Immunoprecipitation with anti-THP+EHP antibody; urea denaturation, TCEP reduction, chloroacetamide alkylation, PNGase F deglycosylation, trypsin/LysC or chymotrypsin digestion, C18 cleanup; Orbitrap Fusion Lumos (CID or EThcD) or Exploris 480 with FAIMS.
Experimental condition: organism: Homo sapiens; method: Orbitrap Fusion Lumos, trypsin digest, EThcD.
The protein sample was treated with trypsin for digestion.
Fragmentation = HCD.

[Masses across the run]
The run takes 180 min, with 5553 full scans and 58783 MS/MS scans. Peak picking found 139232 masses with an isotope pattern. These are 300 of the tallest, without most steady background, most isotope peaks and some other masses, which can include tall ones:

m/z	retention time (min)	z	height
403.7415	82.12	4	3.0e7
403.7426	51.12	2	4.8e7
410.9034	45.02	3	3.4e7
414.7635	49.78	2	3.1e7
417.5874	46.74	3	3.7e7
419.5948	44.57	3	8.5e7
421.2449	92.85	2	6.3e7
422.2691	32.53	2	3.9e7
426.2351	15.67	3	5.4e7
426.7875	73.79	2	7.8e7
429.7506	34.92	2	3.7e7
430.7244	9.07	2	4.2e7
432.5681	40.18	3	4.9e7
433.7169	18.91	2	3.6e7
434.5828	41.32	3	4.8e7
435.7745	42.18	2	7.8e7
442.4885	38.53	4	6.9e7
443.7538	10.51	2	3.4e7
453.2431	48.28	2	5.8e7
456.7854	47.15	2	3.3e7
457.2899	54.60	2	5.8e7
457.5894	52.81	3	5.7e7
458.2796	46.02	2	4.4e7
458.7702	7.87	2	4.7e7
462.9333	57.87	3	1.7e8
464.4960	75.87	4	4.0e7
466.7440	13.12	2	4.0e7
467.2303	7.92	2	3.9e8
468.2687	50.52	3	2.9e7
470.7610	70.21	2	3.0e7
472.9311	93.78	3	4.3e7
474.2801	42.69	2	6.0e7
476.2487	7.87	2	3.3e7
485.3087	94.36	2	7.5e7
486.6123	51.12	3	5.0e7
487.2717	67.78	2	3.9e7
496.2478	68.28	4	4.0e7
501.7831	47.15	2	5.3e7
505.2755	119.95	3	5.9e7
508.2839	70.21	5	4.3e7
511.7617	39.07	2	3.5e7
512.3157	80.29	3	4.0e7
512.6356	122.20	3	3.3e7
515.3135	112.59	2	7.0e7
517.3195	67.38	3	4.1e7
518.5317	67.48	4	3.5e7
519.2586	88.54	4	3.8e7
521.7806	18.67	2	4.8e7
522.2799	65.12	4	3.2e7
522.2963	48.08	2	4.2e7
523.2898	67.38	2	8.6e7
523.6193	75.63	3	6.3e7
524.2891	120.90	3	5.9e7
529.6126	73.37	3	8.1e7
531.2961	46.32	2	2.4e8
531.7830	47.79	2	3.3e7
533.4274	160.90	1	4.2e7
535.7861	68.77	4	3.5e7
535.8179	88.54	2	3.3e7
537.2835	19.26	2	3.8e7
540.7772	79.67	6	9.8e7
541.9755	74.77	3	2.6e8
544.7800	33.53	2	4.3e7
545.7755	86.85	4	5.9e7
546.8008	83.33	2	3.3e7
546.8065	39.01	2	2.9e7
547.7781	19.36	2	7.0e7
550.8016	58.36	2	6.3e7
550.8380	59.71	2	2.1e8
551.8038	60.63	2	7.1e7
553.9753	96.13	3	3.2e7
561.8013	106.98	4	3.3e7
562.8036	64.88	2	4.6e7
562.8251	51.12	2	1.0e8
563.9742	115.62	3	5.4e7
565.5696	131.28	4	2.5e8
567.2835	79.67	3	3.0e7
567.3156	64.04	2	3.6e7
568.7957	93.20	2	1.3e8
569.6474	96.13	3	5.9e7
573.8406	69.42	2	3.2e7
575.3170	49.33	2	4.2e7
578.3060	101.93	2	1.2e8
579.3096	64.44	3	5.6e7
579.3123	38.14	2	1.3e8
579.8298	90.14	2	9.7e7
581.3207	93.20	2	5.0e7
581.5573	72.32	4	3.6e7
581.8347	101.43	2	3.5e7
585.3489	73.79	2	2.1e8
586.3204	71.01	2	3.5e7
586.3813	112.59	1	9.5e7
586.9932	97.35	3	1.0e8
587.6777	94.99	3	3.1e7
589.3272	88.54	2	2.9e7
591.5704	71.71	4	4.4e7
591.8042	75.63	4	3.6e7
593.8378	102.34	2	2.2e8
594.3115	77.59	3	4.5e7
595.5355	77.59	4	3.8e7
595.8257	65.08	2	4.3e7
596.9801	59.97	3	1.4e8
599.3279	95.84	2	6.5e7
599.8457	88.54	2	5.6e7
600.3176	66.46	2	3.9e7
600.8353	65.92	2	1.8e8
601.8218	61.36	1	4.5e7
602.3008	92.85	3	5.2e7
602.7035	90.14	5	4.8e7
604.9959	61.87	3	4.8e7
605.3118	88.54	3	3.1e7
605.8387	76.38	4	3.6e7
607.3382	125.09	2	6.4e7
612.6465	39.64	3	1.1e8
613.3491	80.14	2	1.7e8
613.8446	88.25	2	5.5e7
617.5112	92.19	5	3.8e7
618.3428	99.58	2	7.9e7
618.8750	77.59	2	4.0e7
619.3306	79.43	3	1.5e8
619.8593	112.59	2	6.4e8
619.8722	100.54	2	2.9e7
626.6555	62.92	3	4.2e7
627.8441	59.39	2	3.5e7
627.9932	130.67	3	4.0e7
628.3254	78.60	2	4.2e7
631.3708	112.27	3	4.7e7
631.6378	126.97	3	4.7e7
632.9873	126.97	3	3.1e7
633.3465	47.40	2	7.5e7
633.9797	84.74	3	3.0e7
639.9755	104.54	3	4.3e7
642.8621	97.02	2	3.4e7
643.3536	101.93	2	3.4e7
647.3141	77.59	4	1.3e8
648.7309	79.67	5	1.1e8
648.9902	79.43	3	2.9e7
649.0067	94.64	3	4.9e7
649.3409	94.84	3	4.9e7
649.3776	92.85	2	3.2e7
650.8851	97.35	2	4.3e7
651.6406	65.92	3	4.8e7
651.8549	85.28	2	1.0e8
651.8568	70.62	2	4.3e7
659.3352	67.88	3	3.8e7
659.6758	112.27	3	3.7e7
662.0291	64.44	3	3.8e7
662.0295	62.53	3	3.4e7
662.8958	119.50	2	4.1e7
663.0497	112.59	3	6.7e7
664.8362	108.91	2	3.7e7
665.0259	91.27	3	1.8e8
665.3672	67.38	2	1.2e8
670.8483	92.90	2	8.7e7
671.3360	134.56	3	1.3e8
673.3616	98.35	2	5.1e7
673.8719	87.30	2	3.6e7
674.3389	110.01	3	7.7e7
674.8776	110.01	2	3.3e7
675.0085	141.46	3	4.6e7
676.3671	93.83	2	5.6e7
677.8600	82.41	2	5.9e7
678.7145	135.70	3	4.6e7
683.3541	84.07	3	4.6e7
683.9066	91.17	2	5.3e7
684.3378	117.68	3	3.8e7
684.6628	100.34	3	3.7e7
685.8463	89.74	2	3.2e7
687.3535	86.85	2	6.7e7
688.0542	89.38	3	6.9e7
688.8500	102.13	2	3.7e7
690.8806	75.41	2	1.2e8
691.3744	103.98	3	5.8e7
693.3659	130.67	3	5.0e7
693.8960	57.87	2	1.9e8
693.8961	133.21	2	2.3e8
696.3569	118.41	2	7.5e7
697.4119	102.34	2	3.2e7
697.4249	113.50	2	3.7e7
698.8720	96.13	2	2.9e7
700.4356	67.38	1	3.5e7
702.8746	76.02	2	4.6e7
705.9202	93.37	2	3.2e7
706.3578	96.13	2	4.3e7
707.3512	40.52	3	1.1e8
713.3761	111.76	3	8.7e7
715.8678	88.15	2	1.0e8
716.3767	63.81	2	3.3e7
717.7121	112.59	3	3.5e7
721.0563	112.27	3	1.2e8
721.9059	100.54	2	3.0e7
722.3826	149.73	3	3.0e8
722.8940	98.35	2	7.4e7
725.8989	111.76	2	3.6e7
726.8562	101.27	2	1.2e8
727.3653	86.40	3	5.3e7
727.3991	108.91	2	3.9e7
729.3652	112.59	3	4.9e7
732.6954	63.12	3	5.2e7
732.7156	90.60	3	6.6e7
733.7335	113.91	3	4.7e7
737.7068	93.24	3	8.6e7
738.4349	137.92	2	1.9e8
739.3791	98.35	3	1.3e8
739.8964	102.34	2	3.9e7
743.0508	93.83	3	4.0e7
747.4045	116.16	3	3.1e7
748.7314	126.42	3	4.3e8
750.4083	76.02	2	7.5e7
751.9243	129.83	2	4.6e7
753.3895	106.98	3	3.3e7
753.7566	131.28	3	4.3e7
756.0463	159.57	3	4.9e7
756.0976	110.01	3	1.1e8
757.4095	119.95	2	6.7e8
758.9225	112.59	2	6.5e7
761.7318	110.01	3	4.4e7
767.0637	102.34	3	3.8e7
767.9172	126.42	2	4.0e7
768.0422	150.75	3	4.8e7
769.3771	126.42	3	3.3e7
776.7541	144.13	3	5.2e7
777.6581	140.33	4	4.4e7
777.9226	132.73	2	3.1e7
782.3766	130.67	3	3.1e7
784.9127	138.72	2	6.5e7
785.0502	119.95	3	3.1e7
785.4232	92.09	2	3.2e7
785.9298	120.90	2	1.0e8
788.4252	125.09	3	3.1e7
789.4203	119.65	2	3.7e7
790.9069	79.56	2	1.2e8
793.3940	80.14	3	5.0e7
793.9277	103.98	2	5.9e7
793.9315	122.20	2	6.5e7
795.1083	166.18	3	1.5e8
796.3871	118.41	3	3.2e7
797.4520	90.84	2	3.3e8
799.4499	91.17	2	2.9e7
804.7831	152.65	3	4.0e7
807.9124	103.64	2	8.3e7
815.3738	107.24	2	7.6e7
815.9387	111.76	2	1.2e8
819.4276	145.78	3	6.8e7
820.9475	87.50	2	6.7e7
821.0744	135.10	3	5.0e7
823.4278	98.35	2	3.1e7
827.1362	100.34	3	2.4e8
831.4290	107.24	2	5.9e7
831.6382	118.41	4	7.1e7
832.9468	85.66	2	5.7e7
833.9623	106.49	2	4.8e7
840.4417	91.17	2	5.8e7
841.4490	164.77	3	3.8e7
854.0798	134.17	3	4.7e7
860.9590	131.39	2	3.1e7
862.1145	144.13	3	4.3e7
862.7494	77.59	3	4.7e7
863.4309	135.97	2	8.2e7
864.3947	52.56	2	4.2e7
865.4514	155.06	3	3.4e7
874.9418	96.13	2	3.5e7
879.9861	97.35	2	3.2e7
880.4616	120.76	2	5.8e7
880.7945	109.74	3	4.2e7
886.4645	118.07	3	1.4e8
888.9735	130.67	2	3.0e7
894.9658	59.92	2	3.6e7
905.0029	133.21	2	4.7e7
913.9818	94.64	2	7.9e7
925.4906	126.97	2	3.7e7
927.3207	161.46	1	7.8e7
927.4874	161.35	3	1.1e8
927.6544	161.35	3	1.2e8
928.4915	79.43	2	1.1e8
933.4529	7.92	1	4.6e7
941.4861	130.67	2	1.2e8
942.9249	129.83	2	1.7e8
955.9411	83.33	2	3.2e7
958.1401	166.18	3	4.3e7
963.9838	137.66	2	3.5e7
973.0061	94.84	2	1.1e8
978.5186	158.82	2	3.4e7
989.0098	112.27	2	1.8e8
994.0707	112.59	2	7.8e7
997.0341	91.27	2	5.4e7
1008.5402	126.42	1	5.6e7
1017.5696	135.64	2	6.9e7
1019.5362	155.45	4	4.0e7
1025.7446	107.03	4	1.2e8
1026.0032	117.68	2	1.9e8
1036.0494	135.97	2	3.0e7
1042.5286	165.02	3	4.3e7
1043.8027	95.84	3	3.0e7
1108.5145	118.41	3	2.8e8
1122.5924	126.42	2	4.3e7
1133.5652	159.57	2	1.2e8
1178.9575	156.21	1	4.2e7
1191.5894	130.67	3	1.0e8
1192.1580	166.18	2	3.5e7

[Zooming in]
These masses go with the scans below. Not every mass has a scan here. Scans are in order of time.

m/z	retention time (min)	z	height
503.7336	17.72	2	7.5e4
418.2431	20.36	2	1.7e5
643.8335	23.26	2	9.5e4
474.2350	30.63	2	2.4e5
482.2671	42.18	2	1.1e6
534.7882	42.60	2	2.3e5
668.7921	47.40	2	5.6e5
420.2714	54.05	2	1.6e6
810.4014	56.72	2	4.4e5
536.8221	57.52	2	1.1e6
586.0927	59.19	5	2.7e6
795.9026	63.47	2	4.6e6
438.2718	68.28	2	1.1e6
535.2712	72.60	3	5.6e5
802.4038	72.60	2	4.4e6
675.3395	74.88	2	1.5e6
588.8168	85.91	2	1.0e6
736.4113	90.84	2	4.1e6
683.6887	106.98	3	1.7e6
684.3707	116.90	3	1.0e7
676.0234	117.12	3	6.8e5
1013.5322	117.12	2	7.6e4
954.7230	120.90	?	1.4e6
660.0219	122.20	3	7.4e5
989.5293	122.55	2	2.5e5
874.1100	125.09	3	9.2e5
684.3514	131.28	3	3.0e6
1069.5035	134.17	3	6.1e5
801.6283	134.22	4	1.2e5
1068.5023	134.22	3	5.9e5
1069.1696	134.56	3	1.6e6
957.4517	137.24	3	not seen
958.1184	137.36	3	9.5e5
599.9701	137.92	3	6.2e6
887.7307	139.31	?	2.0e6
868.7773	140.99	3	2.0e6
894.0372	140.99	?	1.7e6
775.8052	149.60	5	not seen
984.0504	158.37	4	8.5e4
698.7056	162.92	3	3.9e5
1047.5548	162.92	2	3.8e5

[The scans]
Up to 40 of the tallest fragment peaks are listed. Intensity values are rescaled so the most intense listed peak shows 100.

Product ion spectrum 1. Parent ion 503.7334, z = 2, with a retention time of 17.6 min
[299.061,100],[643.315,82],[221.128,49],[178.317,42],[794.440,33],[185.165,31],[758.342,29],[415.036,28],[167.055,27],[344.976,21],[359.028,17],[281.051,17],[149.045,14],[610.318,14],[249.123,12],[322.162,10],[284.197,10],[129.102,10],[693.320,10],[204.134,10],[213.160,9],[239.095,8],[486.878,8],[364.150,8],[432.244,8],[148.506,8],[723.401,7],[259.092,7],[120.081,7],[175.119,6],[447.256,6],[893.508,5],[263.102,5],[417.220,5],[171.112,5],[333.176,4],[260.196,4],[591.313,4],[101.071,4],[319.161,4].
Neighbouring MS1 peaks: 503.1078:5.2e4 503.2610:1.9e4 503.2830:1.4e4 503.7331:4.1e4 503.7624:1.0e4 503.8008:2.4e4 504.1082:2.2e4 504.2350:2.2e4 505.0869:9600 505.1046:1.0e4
Annotation: 175.119: y1, 417.220: y3, 643.315: y5, 322.162: y5++, 758.342: y6, 249.123: b2, 364.150: b3, 221.128: a2, 101.071: Q immonium, 120.081: F immonium
Top hit: TFDPENQR
Probability correct: 90%
Probable second peptide in the scan: IVAIYKDGK [z=2] - 204.134: y2, 213.160: b2, 284.197: b3, 319.161: y3, 447.256: y4, 610.318: y5, 723.401: y6, 794.440: y7, 893.508: y8

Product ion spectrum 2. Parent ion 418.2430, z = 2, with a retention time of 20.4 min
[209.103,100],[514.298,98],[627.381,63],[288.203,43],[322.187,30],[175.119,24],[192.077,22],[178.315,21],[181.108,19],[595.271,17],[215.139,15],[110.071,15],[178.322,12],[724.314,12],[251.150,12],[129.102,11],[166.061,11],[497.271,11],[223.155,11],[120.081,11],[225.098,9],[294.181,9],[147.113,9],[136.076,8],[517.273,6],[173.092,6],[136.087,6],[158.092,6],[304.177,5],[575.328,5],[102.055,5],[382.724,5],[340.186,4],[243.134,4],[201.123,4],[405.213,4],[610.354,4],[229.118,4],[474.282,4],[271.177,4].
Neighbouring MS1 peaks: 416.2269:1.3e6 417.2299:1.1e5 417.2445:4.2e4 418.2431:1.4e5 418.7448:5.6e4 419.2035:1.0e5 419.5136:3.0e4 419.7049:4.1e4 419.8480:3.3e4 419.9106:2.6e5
Annotation: 175.119: y1, 288.203: y2, 514.298: y4, 627.381: y5, 382.724: y6++, 209.103: b2, 322.187: b3, 158.092: y1-NH3, 271.177: y2-NH3, 497.271: y4-NH3, 610.354: y5-NH3, 304.177: b3-H2O, 181.108: a2, 215.139: internal EL-CO, 223.155: internal HL-CO, 243.134: internal EL, 251.150: internal HL, 340.186: internal LPE, 102.055: E immonium, 110.071: H immonium
Top hit: AHLPELR
Probability correct: 90%

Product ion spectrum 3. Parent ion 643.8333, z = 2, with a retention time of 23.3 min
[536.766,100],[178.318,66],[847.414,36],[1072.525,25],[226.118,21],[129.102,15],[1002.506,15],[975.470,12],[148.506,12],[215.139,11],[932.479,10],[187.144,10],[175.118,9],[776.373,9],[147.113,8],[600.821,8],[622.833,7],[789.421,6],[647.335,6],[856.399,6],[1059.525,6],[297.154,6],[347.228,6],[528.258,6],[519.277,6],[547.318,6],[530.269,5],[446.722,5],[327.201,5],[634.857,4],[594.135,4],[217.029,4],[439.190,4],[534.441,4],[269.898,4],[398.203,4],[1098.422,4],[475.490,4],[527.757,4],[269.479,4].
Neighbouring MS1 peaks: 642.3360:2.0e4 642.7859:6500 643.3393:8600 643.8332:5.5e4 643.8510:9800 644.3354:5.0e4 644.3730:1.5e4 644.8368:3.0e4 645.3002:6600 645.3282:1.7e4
Annotation: 147.113: y1, 347.228: y3, 519.277: y5, 647.335: y6, 776.373: y7, 847.414: y8, 975.470: y9, 1072.525: y10, 536.766: y10++, 215.139: b2, 129.102: y1-H2O, 527.757: y10-H2O++, 528.258: y10-NH3++, 187.144: a2, 226.118: internal PQ, 297.154: internal PQA, 398.203: internal TPQA
Top hit: LTPQAEQGDSIK
Probability correct: 99%

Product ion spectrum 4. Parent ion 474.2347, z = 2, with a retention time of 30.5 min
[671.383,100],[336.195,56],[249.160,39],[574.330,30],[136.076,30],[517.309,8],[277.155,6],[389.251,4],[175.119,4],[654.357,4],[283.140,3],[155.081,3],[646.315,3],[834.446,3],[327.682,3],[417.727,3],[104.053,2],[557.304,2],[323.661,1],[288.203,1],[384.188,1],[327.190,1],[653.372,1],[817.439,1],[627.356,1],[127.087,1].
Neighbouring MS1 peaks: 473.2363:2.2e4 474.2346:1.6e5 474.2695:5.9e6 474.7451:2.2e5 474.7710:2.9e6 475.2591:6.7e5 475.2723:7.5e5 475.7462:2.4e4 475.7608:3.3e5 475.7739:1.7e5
Annotation: 175.119: y1, 646.315: y6, 323.661: y6++, 104.053: M immonium
Top hit: GLMPDGTTR
Probability correct: 30%
Probable second peptide in the scan: IYPGQTLR [z=2] - 277.155: b2, 288.203: y2, 389.251: y3, 517.309: y4, 574.330: y5, 671.383: y6, 834.446: y7

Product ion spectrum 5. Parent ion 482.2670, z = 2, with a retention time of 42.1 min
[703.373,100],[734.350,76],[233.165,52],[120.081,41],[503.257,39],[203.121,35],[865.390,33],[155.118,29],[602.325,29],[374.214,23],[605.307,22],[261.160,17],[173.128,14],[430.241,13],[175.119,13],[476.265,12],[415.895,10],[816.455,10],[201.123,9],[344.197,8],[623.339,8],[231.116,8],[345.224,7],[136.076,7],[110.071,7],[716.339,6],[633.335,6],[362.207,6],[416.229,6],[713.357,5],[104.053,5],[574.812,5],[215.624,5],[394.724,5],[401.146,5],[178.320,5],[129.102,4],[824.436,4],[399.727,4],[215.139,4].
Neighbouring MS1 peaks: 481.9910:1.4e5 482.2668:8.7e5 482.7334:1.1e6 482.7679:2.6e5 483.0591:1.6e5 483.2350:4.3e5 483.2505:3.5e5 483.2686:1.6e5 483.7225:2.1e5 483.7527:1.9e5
Annotation: 175.119: y1, 374.214: y4, 503.257: y5, 602.325: y6, 703.373: y7, 816.455: y8, 261.160: b2, 362.207: b3, 399.727: y8-H2O++, 344.197: b3-H2O, 233.165: a2, 173.128: internal TV-CO, 201.123: internal TV, 215.139: internal LT, 120.081: F immonium
Top hit: FLTVEGAAR
Probability correct: 99%

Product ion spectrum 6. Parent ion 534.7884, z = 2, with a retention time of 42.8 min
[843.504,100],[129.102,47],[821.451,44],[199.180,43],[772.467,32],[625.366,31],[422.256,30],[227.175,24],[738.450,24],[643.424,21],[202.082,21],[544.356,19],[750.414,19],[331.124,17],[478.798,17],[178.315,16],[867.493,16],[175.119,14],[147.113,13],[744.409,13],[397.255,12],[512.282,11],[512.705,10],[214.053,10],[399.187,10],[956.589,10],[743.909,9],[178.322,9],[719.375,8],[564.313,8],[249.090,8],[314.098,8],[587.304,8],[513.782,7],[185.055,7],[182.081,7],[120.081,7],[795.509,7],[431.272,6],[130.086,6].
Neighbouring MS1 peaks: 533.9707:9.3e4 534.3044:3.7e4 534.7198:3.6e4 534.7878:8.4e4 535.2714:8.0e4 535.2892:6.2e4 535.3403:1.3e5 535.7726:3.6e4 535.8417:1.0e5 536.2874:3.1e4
Annotation: 147.113: y1, 397.255: y3, 512.282: y4, 625.366: y5, 738.450: y6, 867.493: y7, 202.082: b2, 331.124: b3, 129.102: y1-H2O, 130.086: y1-NH3, 185.055: b2-NH3, 314.098: b3-NH3
Top hit: SNEILDHLK
Probability correct: 99%

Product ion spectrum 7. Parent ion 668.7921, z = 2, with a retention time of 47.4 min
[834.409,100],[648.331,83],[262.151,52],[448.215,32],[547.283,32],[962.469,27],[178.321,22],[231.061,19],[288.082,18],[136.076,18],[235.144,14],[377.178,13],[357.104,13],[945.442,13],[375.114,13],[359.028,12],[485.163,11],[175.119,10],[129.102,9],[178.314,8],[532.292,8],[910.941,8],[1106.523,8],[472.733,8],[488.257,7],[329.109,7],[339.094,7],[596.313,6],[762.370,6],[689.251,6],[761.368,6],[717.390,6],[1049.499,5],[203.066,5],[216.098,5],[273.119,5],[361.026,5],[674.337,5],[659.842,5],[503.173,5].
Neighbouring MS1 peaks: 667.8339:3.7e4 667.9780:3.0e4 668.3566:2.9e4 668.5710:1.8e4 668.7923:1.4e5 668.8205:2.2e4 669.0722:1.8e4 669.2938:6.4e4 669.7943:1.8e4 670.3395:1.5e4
Annotation: 175.119: y1, 262.151: y2, 377.178: y3, 448.215: y4, 547.283: y5, 648.331: y6, 834.409: y7, 962.469: y8, 1049.499: y9, 1106.523: y10, 231.061: b2, 288.082: b3, 375.114: b4, 503.173: b5, 689.251: b6, 945.442: y8-NH3, 472.733: y8-H2O++, 357.104: b4-H2O, 485.163: b5-H2O, 203.066: a2, 216.098: internal SQ, 273.119: internal GSQ
Top hit: DDGSQWTVADSR
Probability correct: 99%

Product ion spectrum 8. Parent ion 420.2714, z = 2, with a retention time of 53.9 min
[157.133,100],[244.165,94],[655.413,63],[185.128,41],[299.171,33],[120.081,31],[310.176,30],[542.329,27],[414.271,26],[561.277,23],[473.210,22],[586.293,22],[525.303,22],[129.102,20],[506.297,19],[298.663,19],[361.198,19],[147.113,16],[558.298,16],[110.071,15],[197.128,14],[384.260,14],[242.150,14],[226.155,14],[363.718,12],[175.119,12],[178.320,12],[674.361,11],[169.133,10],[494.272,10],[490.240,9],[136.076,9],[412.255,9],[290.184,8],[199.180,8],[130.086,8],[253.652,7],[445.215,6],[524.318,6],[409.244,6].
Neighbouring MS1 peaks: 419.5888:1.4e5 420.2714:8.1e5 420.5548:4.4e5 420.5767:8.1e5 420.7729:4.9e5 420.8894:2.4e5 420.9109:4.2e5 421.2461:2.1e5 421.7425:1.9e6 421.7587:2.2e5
Annotation: 147.113: y1, 244.165: y2, 414.271: y4, 542.329: y5, 655.413: y6, 185.128: b2, 129.102: y1-H2O, 130.086: y1-NH3, 226.155: y2-H2O, 525.303: y5-NH3, 409.244: b4-NH3, 157.133: a2, 242.150: internal LQ, 299.171: internal LQG, 412.255: internal LLQG
Top hit: ALLQGLPK
Probability correct: 99%

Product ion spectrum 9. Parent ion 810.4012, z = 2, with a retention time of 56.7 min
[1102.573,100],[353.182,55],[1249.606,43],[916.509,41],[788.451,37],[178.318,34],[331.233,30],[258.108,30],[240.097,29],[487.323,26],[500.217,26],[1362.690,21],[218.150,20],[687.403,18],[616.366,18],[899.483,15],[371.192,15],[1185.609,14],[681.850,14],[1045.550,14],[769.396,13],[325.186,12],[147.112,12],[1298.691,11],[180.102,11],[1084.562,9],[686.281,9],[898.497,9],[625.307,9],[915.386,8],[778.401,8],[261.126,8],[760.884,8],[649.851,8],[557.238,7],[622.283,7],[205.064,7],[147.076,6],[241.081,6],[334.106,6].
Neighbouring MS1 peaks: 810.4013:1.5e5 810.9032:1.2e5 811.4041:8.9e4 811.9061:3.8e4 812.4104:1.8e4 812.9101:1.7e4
Annotation: 147.112: y1, 218.150: y2, 331.233: y3, 487.323: y5, 616.366: y6, 687.403: y7, 788.451: y8, 916.509: y9, 1045.550: y10, 1102.573: y11, 1249.606: y12, 625.307: y12++, 1362.690: y13, 681.850: y13++, 258.108: b2, 371.192: b3, 898.497: y9-H2O, 899.483: y9-NH3, 1084.562: y11-H2O, 1185.609: y12-CH4SO, 1298.691: y13-CH4SO, 649.851: y13-CH4SO++, 240.097: b2-H2O, 241.081: b2-NH3, 353.182: b3-H2O, 500.217: b4-H2O, 557.238: b5-H2O, 686.281: b6-H2O, 915.386: b8-H2O, 778.401: parent-CH4SO++, 205.064: internal M[Oxidation]G, 261.126: internal LM[Oxidation], 334.106: internal M[Oxidation]GE
Top hit: EQLM[Oxidation]GEQTAEGVLAK
Probability correct: 99%

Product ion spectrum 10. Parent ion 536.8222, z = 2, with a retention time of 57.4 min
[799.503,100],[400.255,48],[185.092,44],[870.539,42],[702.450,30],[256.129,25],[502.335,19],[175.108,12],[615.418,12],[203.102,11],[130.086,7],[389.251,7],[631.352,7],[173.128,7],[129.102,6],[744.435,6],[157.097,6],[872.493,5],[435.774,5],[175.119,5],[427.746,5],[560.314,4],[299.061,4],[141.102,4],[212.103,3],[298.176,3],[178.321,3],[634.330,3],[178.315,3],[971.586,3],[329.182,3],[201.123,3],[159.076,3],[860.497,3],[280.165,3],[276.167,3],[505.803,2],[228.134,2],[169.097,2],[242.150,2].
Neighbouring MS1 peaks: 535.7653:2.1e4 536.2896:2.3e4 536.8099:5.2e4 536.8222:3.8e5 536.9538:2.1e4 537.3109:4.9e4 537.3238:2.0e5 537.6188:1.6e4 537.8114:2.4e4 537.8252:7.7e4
Annotation: 175.119: y1, 276.167: y2, 389.251: y3, 502.335: y4, 615.418: y5, 702.450: y6, 799.503: y7, 400.255: y7++, 870.539: y8, 435.774: y8++, 971.586: y9, 203.102: b2, 185.092: b2-H2O, 256.129: b3-H2O, 175.108: a2, 141.102: internal AP-CO, 169.097: internal AP, 173.128: internal SI-CO, 201.123: internal SI, 280.165: internal PSI-H2O, 298.176: internal PSI
Top hit: TTAPSIILTR
Probability correct: 99%

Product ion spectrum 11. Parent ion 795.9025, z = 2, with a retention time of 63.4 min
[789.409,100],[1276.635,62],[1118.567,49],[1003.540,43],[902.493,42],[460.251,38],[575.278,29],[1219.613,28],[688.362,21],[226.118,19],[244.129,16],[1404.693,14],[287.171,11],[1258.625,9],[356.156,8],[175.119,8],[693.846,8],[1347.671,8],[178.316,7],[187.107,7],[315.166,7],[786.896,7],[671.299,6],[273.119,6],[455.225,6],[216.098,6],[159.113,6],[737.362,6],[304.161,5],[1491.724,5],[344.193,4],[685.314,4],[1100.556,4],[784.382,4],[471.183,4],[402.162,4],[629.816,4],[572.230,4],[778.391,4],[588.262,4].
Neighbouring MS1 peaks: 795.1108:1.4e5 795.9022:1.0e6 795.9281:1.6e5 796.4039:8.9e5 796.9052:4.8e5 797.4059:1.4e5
Annotation: 175.119: y1, 304.161: y2, 460.251: y4, 575.278: y5, 688.362: y6, 789.409: y7, 902.493: y8, 1003.540: y9, 1118.567: y10, 1219.613: y11, 1276.635: y12, 1347.671: y13, 1404.693: y14, 1491.724: y15, 187.107: b2, 244.129: b3, 315.166: b4, 588.262: b7, 1100.556: y10-H2O, 1258.625: y12-H2O, 629.816: y12-H2O++, 693.846: y14-H2O++, 737.362: y15-H2O++, 226.118: b3-H2O, 455.225: b6-H2O, 671.299: b8-H2O, 784.382: b9-H2O, 159.113: a2, 287.171: a4, 786.896: parent-H2O++, 216.098: internal SGA, 273.119: internal SGAG
Top hit: VSGAGTDTITIDGVER
Probability correct: 99%

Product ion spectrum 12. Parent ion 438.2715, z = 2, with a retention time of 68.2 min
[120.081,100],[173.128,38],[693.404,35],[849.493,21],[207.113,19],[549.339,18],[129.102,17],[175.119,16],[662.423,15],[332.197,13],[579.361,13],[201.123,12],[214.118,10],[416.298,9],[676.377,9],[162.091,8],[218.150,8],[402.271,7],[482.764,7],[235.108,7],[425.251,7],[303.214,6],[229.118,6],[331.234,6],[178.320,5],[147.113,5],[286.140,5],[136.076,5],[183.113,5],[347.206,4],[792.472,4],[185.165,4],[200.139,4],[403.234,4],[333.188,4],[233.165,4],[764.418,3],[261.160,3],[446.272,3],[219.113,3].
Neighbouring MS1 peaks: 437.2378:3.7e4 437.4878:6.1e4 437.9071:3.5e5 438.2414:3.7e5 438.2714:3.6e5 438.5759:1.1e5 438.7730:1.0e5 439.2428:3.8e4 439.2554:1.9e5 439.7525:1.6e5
Annotation: 147.113: y1, 218.150: y2, 331.234: y3, 402.271: y4, 549.339: y5, 662.423: y6, 214.118: b3, 129.102: y1-H2O, 200.139: y2-H2O, 201.123: y2-NH3, 332.197: internal IFA, 403.234: internal FALA, 120.081: F immonium
Top hit: GGVIFALAK
Probability correct: 99%
Probable second peptide in the scan: FSLDGVNYIKR [z=3] - 175.119: y1, 235.108: b2, 303.214: y2, 416.298: y3, 579.361: y4, 693.404: y5, 792.472: y6, 849.493: y7

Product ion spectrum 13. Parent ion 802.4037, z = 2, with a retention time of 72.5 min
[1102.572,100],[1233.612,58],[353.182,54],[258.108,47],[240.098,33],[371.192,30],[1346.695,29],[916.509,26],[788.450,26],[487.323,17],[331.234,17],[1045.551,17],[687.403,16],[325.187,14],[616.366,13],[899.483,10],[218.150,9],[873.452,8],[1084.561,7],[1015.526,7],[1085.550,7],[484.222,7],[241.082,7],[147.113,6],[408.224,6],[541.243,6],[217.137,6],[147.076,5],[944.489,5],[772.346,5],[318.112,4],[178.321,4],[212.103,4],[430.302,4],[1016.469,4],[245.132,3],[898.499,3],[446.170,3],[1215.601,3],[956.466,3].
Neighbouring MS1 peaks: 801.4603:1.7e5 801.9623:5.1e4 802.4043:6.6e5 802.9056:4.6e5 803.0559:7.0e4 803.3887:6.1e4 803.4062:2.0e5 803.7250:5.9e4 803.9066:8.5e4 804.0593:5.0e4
Relative to scan 9, this peptide measures about 16.00 Da lighter. Recurring here: scan 9's y3, y5, y6, y7, y8, y9, y10 and y11. Shifted by that mass: scan 9's y12 to 1233.612, y13 to 1346.695.
Annotation: 147.113: y1, 218.150: y2, 331.234: y3, 430.302: y4, 487.323: y5, 616.366: y6, 687.403: y7, 788.450: y8, 916.509: y9, 1045.551: y10, 1102.572: y11, 1233.612: y12, 1346.695: y13, 258.108: b2, 371.192: b3, 898.499: y9-H2O, 899.483: y9-NH3, 1084.561: y11-H2O, 1085.550: y11-NH3, 1215.601: y12-H2O, 240.098: b2-H2O, 241.082: b2-NH3, 353.182: b3-H2O, 484.222: b4-H2O, 541.243: b5-H2O, 217.137: internal LM-CO, 245.132: internal LM, 318.112: internal MGE, 446.170: internal MGEQ
Top hit: EQLMGEQTAEGVLAK
Probability correct: 99%

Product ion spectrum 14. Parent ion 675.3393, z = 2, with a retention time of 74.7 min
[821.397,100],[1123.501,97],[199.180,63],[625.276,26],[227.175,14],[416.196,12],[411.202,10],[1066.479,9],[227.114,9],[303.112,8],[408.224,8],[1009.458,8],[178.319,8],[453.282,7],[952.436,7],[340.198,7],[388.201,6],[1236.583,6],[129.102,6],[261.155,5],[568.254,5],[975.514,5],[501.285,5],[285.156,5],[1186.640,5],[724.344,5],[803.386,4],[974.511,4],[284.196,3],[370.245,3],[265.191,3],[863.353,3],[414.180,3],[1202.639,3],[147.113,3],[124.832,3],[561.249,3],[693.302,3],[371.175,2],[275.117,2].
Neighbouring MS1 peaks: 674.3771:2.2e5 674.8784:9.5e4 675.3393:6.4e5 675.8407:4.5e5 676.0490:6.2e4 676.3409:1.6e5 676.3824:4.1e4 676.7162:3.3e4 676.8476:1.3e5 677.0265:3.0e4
Annotation: 147.113: y1, 261.155: y3, 408.224: y4, 568.254: y5, 625.276: y6, 724.344: y7, 821.397: y8, 411.202: y8++, 952.436: y9, 1009.458: y10, 1066.479: y11, 1123.501: y12, 1236.583: y13, 227.175: b2, 284.196: b3, 129.102: y1-H2O, 199.180: a2, 285.156: internal IGGG, 303.112: internal GGGM, 414.180: internal PVGC[Carbamidomethyl], 561.249: internal PVGC[Carbamidomethyl]F
Top hit: IIGGGMPVGC[Carbamidomethyl]FGGK
Probability correct: 99%

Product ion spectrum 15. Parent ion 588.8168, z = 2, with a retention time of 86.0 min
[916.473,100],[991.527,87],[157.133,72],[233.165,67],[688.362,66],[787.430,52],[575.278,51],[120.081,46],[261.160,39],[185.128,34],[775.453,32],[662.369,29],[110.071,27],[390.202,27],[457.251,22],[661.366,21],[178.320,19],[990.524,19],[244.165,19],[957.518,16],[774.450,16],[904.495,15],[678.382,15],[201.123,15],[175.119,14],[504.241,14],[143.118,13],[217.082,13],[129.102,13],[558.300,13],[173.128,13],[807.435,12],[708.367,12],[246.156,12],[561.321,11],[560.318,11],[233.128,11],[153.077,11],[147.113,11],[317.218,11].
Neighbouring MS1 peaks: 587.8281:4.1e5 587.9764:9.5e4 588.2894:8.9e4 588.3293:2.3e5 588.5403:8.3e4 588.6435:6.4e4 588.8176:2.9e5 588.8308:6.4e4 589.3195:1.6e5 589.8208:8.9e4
Annotation: 175.119: y1, 246.156: y2, 504.241: y4, 575.278: y5, 688.362: y6, 787.430: y7, 916.473: y8, 261.160: b2, 390.202: b3, 233.165: a2, 120.081: F immonium
Top hit: FLEVLAEEAR
Probability correct: 99%
Probable second peptide in the scan: ALSELTGWAVK [z=2] - 147.113: y1, 185.128: b2, 317.218: y3, 560.318: y5, 661.366: y6, 774.450: y7, 990.524: y9

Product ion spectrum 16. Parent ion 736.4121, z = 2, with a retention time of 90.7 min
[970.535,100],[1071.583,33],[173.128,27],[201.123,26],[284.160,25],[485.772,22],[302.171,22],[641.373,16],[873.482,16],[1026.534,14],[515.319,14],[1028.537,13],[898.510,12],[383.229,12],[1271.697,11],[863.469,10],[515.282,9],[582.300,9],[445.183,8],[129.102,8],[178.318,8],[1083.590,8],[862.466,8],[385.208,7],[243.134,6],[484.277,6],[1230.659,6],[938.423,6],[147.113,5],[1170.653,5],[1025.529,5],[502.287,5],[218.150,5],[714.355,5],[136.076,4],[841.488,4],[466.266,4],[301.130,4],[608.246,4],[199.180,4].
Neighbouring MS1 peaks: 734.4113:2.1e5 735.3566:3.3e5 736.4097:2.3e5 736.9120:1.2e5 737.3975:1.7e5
Annotation: 147.113: y1, 515.319: y5, 873.482: y8, 970.535: y9, 485.772: y9++, 1071.583: y10, 1170.653: y11, 1271.697: y12, 201.123: b2, 302.171: b3, 502.287: b5, 129.102: y1-H2O, 284.160: b3-H2O, 383.229: b4-H2O, 484.277: b5-H2O, 173.128: a2
Top hit: TVTVTPPNFPLTGK
Probability correct: 99%

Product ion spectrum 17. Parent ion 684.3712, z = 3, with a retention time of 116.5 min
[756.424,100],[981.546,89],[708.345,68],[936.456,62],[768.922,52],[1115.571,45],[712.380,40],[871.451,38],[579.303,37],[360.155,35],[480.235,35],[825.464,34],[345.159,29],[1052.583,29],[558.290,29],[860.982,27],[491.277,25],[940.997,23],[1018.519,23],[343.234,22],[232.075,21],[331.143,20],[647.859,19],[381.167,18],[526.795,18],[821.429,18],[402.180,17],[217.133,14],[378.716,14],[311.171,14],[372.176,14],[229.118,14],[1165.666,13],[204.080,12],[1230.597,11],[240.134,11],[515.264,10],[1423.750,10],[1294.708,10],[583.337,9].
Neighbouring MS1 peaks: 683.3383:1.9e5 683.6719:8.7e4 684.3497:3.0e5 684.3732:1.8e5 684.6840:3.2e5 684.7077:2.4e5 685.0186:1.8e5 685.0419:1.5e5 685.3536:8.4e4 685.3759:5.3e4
Annotation: 981.546: y9, 491.277: y9++, 1052.583: y10, 526.795: y10++, 1165.666: y11, 583.337: y11++, 1294.708: y12, 647.859: y12++, 1423.750: y13, 712.380: y13++, 768.922: y14++, 825.464: y15++, 860.982: y16++, 940.997: y17++, 331.143: b3, 402.180: b4, 515.264: b5, 204.080: internal C[Carbamidomethyl]A-CO, 229.118: internal VE, 232.075: internal C[Carbamidomethyl]A, 345.159: internal IC[Carbamidomethyl]A, 372.176: internal LEE
Top hit: GIC[Carbamidomethyl]ALLEELAPQRPAGVEK
Probability correct: 99%
Probable second peptide in the scan: HGWVVEIDPFDPQSTPVK [z=3] - 343.234: y3, 381.167: b3, 480.235: b4, 579.303: b5, 708.345: b6, 756.424: y7, 821.429: b7, 871.451: y8, 936.456: b8, 1018.519: y9, 1115.571: y10, 1230.597: y11

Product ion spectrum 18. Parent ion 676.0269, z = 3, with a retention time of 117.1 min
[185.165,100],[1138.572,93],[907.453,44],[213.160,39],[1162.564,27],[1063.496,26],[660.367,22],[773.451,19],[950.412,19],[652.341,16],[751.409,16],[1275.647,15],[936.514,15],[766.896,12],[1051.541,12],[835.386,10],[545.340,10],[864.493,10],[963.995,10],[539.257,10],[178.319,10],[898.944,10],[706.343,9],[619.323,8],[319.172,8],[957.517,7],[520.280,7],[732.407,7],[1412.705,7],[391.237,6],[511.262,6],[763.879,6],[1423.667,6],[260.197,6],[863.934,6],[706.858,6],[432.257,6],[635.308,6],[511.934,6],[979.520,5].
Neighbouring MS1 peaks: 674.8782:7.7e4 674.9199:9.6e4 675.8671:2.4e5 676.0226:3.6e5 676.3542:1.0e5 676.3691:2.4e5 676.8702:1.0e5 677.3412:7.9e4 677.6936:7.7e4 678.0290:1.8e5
Annotation: 260.197: y2, 391.237: y3, 520.280: y4, 635.308: y5, 706.343: y6, 835.386: y7, 950.412: y8, 1063.496: y9, 1162.564: y10, 1275.647: y11, 1412.705: y12, 706.858: y12++, 763.879: y13++, 863.934: y15++, 907.453: y16++, 963.995: y17++, 213.160: b2, 751.409: b7, 864.493: b8, 898.944: y16-NH3++, 652.341: b12-NH3++, 185.165: a2
Top hit: VLSTVNHLVLDEADEMLK
Probability correct: 90%
Probable second peptide in the scan: LVSDYIDLLGSR [z=2] - 319.172: y3, 432.257: y4, 545.340: y5, 660.367: y6, 773.451: y7, 936.514: y8, 1051.541: y9, 1138.572: y10

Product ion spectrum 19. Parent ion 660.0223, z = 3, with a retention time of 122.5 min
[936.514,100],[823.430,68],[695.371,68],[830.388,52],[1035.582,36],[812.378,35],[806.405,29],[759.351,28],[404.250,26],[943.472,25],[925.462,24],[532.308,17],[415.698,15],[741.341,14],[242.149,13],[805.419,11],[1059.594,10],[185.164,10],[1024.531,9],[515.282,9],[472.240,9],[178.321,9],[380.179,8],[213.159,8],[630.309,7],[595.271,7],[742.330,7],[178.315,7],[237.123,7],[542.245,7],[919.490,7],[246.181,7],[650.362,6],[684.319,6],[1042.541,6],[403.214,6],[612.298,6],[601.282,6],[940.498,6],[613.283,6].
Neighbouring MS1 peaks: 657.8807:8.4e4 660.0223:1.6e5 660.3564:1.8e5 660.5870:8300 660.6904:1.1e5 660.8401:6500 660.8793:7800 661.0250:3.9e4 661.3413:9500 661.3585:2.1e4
Annotation: 246.181: y2, 404.250: y4, 532.308: y5, 695.371: y6, 823.430: y7, 936.514: y8, 1035.582: y9, 630.309: b6, 759.351: b7, 830.388: b8, 943.472: b9, 1042.541: b10, 515.282: y5-NH3, 805.419: y7-H2O, 806.405: y7-NH3, 403.214: y7-H2O++, 919.490: y8-NH3, 542.245: b5-NH3, 612.298: b6-H2O, 613.283: b6-NH3, 741.341: b7-H2O, 742.330: b7-NH3, 812.378: b8-H2O, 925.462: b9-H2O, 1024.531: b10-H2O, 185.164: internal LV-CO, 213.159: internal LV, 242.149: internal LQ
Top hit: QTLDTAEALVLQYQGTVK
Probability correct: 99%

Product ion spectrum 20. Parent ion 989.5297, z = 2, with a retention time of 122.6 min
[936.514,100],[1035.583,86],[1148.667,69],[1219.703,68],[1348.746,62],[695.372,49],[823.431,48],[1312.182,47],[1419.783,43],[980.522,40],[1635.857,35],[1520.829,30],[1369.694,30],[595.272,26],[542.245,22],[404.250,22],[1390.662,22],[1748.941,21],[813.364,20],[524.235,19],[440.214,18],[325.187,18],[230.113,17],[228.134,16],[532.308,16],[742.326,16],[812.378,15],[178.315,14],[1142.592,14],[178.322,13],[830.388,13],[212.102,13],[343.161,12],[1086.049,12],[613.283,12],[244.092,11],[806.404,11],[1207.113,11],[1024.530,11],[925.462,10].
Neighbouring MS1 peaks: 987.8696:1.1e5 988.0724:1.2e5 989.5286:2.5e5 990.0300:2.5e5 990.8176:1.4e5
The same neutral mass as scan 19, at another charge and at about the same time. Recurring here: scan 19's b8, y4, y5, y6, y7, y8 and y9.
Annotation: 404.250: y4, 532.308: y5, 695.372: y6, 823.431: y7, 936.514: y8, 1035.583: y9, 1148.667: y10, 1219.703: y11, 1348.746: y12, 1419.783: y13, 1520.829: y14, 1635.857: y15, 1748.941: y16, 230.113: b2, 830.388: b8, 806.404: y7-NH3, 212.102: b2-H2O, 325.187: b3-H2O, 440.214: b4-H2O, 542.245: b5-NH3, 613.283: b6-NH3, 742.326: b7-NH3, 812.378: b8-H2O, 813.364: b8-NH3, 925.462: b9-H2O, 1024.530: b10-H2O, 980.522: parent-H2O++
Top hit: QTLDTAEALVLQYQGTVK
Probability correct: 99%

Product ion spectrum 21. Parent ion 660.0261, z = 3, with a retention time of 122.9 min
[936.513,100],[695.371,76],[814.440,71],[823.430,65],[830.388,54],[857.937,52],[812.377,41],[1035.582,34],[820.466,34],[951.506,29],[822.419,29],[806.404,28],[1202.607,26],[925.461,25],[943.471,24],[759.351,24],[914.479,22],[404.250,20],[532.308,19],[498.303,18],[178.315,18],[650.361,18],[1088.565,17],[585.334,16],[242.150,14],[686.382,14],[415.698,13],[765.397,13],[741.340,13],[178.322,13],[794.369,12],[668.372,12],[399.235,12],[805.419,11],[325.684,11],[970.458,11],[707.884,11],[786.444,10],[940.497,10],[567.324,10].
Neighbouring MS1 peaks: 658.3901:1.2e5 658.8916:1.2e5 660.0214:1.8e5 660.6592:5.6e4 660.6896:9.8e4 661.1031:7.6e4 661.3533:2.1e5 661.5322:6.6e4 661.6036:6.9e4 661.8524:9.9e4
The same precursor as scan 19 and at about the same time. Recurring here: that scan's b8, b9, y4, y5, y6, y7, y8 and y9.
Annotation: 404.250: y4, 532.308: y5, 695.371: y6, 823.430: y7, 936.513: y8, 1035.582: y9, 759.351: b7, 830.388: b8, 943.471: b9, 805.419: y7-H2O, 806.404: y7-NH3, 741.340: b7-H2O, 812.377: b8-H2O, 925.461: b9-H2O, 242.150: internal LQ
Top hit: QTLDTAEALVLQYQGTVK
Probability correct: 90%

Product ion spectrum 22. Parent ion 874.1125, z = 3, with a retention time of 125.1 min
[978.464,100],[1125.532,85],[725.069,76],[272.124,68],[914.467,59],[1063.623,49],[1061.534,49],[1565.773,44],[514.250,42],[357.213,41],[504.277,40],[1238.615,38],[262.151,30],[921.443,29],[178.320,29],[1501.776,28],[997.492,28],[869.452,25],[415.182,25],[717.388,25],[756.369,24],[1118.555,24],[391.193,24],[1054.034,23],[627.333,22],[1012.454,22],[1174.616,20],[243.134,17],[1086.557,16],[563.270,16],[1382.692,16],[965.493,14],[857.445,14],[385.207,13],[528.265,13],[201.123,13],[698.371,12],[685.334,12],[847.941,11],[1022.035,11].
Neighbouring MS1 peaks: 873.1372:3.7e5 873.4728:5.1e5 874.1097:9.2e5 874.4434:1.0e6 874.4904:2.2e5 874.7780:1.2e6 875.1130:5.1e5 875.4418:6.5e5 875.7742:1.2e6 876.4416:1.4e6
Annotation: 262.151: y2, 391.193: y3, 504.277: y4, 717.388: y6, 921.443: y8, 978.464: y9, 1125.532: y10, 563.270: y10++, 1238.615: y11, 1565.773: y14, 997.492: y18++, 1054.034: y19++, 1118.555: y20++, 272.124: b3, 385.207: b4, 514.250: b5, 627.333: b6, 698.371: b7, 528.265: b10++, 1382.692: b13, 857.445: y8-CH4SO, 914.467: y9-CH4SO, 1061.534: y10-CH4SO, 1174.616: y11-CH4SO, 1501.776: y14-CH4SO, 965.493: y18-CH4SO++, 1022.035: y19-CH4SO++, 1086.557: y20-CH4SO++, 357.213: a4, 243.134: internal IE, 415.182: internal GDIE
Top hit: VGDIEIANDKPMVLFGGM[Oxidation]NVLESR
Probability correct: 99%

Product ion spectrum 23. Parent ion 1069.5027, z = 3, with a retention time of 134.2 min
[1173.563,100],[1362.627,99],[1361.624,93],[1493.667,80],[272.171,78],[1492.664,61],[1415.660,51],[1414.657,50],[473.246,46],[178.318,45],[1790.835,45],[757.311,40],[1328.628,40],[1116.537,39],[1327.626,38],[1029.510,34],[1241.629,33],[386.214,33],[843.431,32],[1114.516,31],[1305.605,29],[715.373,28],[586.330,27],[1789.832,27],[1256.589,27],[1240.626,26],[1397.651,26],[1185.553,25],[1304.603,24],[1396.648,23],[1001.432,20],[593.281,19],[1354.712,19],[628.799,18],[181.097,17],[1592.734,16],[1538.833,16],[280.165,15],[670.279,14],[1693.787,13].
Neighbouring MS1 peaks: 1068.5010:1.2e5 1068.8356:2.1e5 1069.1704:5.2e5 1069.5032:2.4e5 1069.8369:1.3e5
Annotation: 272.171: y2, 386.214: y3, 473.246: y4, 586.330: y5, 715.373: y6, 843.431: y7, 1029.510: y8, 1116.537: y9, 1173.563: y10, 1304.603: y11, 1361.624: y12, 1492.664: y13, 1789.832: y16, 670.279: b6, 757.311: b7, 1001.432: b9, 1114.516: b10, 1185.553: b11, 593.281: b11++, 1256.589: b12, 628.799: b12++, 1327.626: b13, 1414.657: b14, 1396.648: b14-H2O, 1305.605: y11 M+1, 1328.628: b13 M+1, 1362.627: y12 M+1, 1397.651: b14-H2O M+1, 1415.660: b14 M+1, 1493.667: y13 M+1, 1790.835: y16 M+1
Top hit: VC[Carbamidomethyl]AAMHSPFIAAASPTVMGMGSWQELSNPR picked at isotope +3
Probability correct: 98%

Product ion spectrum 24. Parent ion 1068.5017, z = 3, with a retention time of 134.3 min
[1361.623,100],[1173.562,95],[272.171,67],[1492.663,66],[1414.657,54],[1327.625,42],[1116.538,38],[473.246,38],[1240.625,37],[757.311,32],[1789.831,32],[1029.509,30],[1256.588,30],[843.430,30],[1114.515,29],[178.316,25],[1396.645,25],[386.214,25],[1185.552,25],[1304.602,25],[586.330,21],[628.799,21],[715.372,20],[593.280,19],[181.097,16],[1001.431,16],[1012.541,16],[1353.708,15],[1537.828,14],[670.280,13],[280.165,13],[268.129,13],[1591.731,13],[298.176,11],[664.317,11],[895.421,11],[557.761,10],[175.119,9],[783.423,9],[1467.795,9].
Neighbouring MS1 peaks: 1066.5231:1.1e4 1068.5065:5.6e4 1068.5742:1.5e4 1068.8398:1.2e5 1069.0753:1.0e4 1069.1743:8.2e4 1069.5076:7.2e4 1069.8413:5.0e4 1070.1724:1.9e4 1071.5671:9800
Annotation: 175.119: y1, 272.171: y2, 386.214: y3, 473.246: y4, 586.330: y5, 715.372: y6, 843.430: y7, 1029.509: y8, 1116.538: y9, 1173.562: y10, 1304.602: y11, 1361.623: y12, 1492.663: y13, 1591.731: y14, 1789.831: y16, 895.421: y16++, 670.280: b6, 757.311: b7, 1001.431: b9, 1114.515: b10, 557.761: b10++, 1185.552: b11, 593.280: b11++, 1256.588: b12, 628.799: b12++, 1327.625: b13, 664.317: b13++, 1414.657: b14, 1396.645: b14-H2O, 280.165: internal PTV-H2O, 298.176: internal PTV
Top hit: VC[Carbamidomethyl]AAMHSPFIAAASPTVMGMGSWQELSNPR
Probability correct: 95%

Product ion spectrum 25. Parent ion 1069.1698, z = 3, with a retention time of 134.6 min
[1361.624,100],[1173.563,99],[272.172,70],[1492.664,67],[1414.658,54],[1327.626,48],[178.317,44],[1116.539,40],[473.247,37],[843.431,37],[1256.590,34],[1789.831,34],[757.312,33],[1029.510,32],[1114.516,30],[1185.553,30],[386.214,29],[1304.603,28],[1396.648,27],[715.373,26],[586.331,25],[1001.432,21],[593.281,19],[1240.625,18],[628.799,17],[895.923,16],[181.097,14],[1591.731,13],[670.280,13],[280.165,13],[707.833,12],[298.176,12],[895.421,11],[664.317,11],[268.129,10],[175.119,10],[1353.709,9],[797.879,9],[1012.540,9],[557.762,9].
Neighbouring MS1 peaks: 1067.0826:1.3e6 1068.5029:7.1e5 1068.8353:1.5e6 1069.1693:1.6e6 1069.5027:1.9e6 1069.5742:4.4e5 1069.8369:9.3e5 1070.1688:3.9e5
Annotation: 175.119: y1, 272.172: y2, 386.214: y3, 473.247: y4, 586.331: y5, 715.373: y6, 843.431: y7, 1029.510: y8, 1116.539: y9, 1173.563: y10, 1304.603: y11, 1361.624: y12, 1492.664: y13, 1591.731: y14, 1789.831: y16, 895.421: y16++, 670.280: b6, 757.312: b7, 1001.432: b9, 1114.516: b10, 557.762: b10++, 1185.553: b11, 593.281: b11++, 1256.590: b12, 628.799: b12++, 1327.626: b13, 664.317: b13++, 1414.658: b14, 707.833: b14++, 1396.648: b14-H2O, 797.879: b16-H2O++, 280.165: internal PTV-H2O, 298.176: internal PTV, 895.923: y16++ M+1
Top hit: VC[Carbamidomethyl]AAMHSPFIAAASPTVMGMGSWQELSNPR picked at isotope +2
Probability correct: 98%

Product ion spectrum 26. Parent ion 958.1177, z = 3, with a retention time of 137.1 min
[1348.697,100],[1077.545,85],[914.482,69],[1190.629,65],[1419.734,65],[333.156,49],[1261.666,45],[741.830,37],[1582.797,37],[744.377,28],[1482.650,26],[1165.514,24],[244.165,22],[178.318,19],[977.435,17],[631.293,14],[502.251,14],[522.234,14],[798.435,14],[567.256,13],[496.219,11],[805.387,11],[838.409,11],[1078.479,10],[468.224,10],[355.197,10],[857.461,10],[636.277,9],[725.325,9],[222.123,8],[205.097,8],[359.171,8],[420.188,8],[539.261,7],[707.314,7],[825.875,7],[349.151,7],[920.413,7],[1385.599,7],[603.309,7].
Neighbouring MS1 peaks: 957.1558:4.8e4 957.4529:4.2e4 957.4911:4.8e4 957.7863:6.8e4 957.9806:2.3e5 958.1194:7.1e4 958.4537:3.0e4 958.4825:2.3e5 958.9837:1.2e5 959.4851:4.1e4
Annotation: 603.309: y5, 805.387: y7, 920.413: y8, 977.435: y9, 1078.479: y10, 1165.514: y11, 1385.599: y13, 1482.650: y14, 741.830: y14++, 825.875: y16++, 707.314: b7
Top hit: YNGVAAMEILGTPAPGYSTGDAMAEVER picked at isotope +2
Probability correct: 85%

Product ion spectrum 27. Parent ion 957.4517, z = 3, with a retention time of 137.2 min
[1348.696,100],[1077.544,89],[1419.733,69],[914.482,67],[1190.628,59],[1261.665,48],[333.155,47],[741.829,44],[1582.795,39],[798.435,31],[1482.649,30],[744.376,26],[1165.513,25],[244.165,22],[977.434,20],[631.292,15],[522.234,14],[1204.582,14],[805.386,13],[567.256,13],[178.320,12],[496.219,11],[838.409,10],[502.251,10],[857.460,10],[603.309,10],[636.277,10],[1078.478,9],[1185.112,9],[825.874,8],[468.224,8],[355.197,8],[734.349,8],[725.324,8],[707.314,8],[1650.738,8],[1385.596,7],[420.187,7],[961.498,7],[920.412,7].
Annotation: 603.309: y5, 734.349: y6, 805.386: y7, 920.412: y8, 977.434: y9, 1078.478: y10, 1165.513: y11, 1385.596: y13, 1482.649: y14, 741.829: y14++, 1650.738: y16, 825.874: y16++, 707.314: b7
Top hit: YNGVAAMEILGTPAPGYSTGDAMAEVER
Probability correct: 90%
Probable second peptide in the scan: FGQYASALYGILEEEPK [z=2] - 244.165: y2, 333.155: b3, 496.219: b4, 502.251: y4, 567.256: b5, 631.292: y5, 725.324: b7, 744.376: y6, 838.409: b8, 857.460: y7, 914.482: y8, 1077.544: y9, 1190.628: y10, 1261.665: y11, 1348.696: y12, 1419.733: y13, 1582.795: y14

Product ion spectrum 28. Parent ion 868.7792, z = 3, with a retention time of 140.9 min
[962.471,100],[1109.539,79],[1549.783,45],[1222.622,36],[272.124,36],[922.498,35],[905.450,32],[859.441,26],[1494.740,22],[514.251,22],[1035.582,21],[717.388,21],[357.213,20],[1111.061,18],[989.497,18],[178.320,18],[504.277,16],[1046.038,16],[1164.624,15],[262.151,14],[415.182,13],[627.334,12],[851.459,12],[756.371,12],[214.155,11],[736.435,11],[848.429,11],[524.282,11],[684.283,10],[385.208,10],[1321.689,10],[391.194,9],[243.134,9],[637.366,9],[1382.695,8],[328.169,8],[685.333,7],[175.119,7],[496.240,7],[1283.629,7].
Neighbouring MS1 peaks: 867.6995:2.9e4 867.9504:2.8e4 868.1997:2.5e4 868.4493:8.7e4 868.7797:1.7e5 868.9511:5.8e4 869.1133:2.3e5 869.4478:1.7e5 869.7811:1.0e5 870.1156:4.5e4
Against scan 22, this peptide measures about 16.00 Da lighter. Shared peaks include scan 22's b4, b5, b6, b13, y2, y3, y4 and y6. Moved by the same mass: scan 22's y8 to 905.450, y9 to 962.471, y10 to 1109.539, y11 to 1222.622, y14 to 1549.783.
Annotation: 175.119: y1, 262.151: y2, 391.194: y3, 504.277: y4, 717.388: y6, 848.429: y7, 905.450: y8, 962.471: y9, 1109.539: y10, 1222.622: y11, 1321.689: y12, 1549.783: y14, 989.497: y18++, 1046.038: y19++, 272.124: b3, 385.208: b4, 514.251: b5, 627.334: b6, 1283.629: b12, 1382.695: b13, 496.240: b5-H2O, 357.213: a4, 243.134: internal IE, 328.169: internal PMV, 415.182: internal GDIE
Top hit: VGDIEIANDKPMVLFGGMNVLESR
Probability correct: 99%

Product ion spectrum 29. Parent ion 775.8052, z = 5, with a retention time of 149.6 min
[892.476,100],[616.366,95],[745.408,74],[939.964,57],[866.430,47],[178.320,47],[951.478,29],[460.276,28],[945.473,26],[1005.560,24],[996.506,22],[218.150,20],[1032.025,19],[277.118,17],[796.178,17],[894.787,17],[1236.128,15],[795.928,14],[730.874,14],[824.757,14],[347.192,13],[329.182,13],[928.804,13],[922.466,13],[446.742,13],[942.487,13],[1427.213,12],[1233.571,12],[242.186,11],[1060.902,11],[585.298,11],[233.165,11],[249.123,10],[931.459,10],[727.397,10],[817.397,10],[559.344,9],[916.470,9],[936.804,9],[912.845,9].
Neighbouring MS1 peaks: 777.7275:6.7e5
Annotation: 218.150: y2, 347.192: y3, 460.276: y4, 559.344: y5, 616.366: y6, 745.408: y7, 892.476: y8, 446.742: y8++, 1005.560: y9, 942.487: y18++, 242.186: b2, 585.298: b5, 1233.571: b11, 730.874: b13++, 866.430: b16++, 939.964: b17++, 996.506: b18++, 1032.025: b19++, 1236.128: b23++, 894.787: b25+++, 329.182: y3-H2O, 727.397: y7-H2O, 931.459: b17-NH3++, 1427.213: b27-NH3++, 249.123: internal FE-CO, 277.118: internal FE
Top hit: LKNNDGSFDELKVDGVFIAIGHTPNTSLFEGVLEAK
Probability correct: 99%

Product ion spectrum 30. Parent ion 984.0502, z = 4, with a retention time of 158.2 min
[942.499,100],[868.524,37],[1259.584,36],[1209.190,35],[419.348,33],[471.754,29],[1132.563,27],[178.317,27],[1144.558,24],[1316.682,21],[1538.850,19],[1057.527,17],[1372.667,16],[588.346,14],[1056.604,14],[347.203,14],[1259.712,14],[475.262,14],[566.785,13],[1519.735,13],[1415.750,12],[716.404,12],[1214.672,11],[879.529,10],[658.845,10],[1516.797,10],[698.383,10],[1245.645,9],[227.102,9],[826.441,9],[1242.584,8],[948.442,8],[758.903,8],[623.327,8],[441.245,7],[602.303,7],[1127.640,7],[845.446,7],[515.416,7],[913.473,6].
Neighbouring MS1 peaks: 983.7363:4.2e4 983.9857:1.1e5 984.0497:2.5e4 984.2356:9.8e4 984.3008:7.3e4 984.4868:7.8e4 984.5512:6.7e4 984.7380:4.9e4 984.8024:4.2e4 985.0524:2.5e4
Annotation: 868.524: y8, 1056.604: y10, 1127.640: y11, 1214.672: y12, 1538.850: y15, 1209.190: y23++, 1259.712: y24++, 1132.563: b11, 566.785: b11++, 1245.645: b12, 623.327: b12++, 1316.682: b13, 658.845: b13++, 1415.750: b14, 1516.797: b15, 758.903: b15++, 942.499: b9-H2O, 471.754: b9-H2O++, 227.102: internal PE, 441.245: internal QLQA
Top hit: AIPDHLAELGDLAVTPEANIIKLPNISASTPQLQAAIK
Probability correct: 90%

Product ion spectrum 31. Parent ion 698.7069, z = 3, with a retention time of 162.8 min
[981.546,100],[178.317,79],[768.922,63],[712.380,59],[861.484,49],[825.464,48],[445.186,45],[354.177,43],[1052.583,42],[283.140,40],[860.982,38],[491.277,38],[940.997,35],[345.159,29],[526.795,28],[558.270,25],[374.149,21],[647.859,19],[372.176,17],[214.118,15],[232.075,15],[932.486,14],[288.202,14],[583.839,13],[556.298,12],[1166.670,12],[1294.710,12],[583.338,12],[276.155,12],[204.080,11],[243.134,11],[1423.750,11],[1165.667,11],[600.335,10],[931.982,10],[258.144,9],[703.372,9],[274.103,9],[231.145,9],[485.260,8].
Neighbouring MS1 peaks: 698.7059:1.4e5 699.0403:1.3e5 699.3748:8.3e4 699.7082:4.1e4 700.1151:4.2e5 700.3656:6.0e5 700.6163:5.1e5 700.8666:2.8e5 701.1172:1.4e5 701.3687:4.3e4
Against scan 17, the neutral mass is about 43.01 Da heavier. Shared peaks include scan 17's y12, y12++, y13, y13++, y14++, y15++, y16++ and y17++. Moved by the same mass: scan 17's b3 to 374.149, b4 to 445.186, b5 to 558.270.
Annotation: 276.155: y2, 600.335: y6, 981.546: y9, 491.277: y9++, 1052.583: y10, 526.795: y10++, 1165.667: y11, 583.338: y11++, 1294.710: y12, 647.859: y12++, 1423.750: y13, 712.380: y13++, 768.922: y14++, 825.464: y15++, 860.982: y16++, 940.997: y17++, 214.118: b2, 374.149: b3, 445.186: b4, 558.270: b5, 258.144: y2-H2O, 703.372: y13-H2O++, 932.486: y17-NH3++, 204.080: internal C[Carbamidomethyl]A-CO, 232.075: internal C[Carbamidomethyl]A, 243.134: internal LE, 345.159: internal IC[Carbamidomethyl]A, 372.176: internal LEE, 485.260: internal LLEE, 583.839: y11++ M+1, 861.484: y16++ M+1, 1166.670: y11 M+1
Top hit: [Carbamyl]-GIC[Carbamidomethyl]ALLEELAPQRPAGVEK
Probability correct: 75%

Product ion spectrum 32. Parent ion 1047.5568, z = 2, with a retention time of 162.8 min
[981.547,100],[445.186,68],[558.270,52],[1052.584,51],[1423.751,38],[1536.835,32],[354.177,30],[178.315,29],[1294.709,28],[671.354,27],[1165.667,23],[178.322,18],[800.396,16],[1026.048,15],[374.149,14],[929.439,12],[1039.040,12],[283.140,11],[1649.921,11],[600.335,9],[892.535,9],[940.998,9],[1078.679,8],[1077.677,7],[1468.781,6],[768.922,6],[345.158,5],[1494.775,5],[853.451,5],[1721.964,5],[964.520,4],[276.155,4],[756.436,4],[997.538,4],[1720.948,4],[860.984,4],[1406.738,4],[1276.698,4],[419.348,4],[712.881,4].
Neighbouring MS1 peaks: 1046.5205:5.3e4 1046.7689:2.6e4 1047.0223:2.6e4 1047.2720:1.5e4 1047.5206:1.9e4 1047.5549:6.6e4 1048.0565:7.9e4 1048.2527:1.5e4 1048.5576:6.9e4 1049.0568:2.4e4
Relative to scan 17, this peptide measures about 43.01 Da heavier. Recurring here: scan 17's y9, y10, y11, y12, y13, y14++, y16++ and y17++. Shifted by that mass: scan 17's b3 to 374.149, b4 to 445.186, b5 to 558.270.
Annotation: 276.155: y2, 600.335: y6, 756.436: y7, 981.547: y9, 1052.584: y10, 1165.667: y11, 1294.709: y12, 1423.751: y13, 1536.835: y14, 768.922: y14++, 1649.921: y15, 1720.948: y16, 860.984: y16++, 940.998: y17++, 997.538: y18++, 374.149: b3, 445.186: b4, 558.270: b5, 671.354: b6, 800.396: b7, 929.439: b8, 1494.775: b13, 964.520: y9-NH3, 1276.698: y12-H2O, 1406.738: y13-NH3, 1039.040: parent-NH3++, 345.158: internal IC[Carbamidomethyl]A, 1721.964: y16 M+1
Top hit: [Carbamyl]-GIC[Carbamidomethyl]ALLEELAPQRPAGVEK
Probability correct: 90%

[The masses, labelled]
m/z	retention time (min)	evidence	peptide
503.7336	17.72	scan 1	TFDPENQR
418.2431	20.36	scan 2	AHLPELR
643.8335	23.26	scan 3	LTPQAEQGDSIK
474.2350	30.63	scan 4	GLMPDGTTR (only a guess)
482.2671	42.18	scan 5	FLTVEGAAR
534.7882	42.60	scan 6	SNEILDHLK
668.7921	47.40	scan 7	DDGSQWTVADSR
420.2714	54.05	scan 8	ALLQGLPK
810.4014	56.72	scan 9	EQLM[Oxidation]GEQTAEGVLAK
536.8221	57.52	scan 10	TTAPSIILTR
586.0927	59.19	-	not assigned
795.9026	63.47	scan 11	VSGAGTDTITIDGVER
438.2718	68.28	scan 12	GGVIFALAK
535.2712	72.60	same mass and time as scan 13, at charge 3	EQLMGEQTAEGVLAK
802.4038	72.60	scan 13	EQLMGEQTAEGVLAK
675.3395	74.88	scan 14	IIGGGMPVGC[Carbamidomethyl]FGGK
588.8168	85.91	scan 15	FLEVLAEEAR
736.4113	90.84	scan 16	TVTVTPPNFPLTGK
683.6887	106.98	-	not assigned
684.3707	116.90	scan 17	GIC[Carbamidomethyl]ALLEELAPQRPAGVEK
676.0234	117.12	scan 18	VLSTVNHLVLDEADEMLK
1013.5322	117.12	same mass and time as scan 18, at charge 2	VLSTVNHLVLDEADEMLK
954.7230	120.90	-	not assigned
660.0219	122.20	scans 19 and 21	QTLDTAEALVLQYQGTVK
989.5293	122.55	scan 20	QTLDTAEALVLQYQGTVK
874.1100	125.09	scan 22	VGDIEIANDKPMVLFGGM[Oxidation]NVLESR
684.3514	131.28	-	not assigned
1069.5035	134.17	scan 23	VC[Carbamidomethyl]AAMHSPFIAAASPTVMGMGSWQELSNPR picked at isotope +3
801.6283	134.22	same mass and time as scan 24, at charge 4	VC[Carbamidomethyl]AAMHSPFIAAASPTVMGMGSWQELSNPR
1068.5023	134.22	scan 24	VC[Carbamidomethyl]AAMHSPFIAAASPTVMGMGSWQELSNPR
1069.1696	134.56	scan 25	VC[Carbamidomethyl]AAMHSPFIAAASPTVMGMGSWQELSNPR picked at isotope +2
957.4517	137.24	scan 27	YNGVAAMEILGTPAPGYSTGDAMAEVER
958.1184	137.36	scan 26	YNGVAAMEILGTPAPGYSTGDAMAEVER picked at isotope +2
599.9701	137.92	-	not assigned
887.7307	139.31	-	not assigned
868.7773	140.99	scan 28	VGDIEIANDKPMVLFGGMNVLESR
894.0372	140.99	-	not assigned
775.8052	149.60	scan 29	LKNNDGSFDELKVDGVFIAIGHTPNTSLFEGVLEAK
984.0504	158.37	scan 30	AIPDHLAELGDLAVTPEANIIKLPNISASTPQLQAAIK
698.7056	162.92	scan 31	[Carbamyl]-GIC[Carbamidomethyl]ALLEELAPQRPAGVEK (uncertain)
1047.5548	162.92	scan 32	[Carbamyl]-GIC[Carbamidomethyl]ALLEELAPQRPAGVEK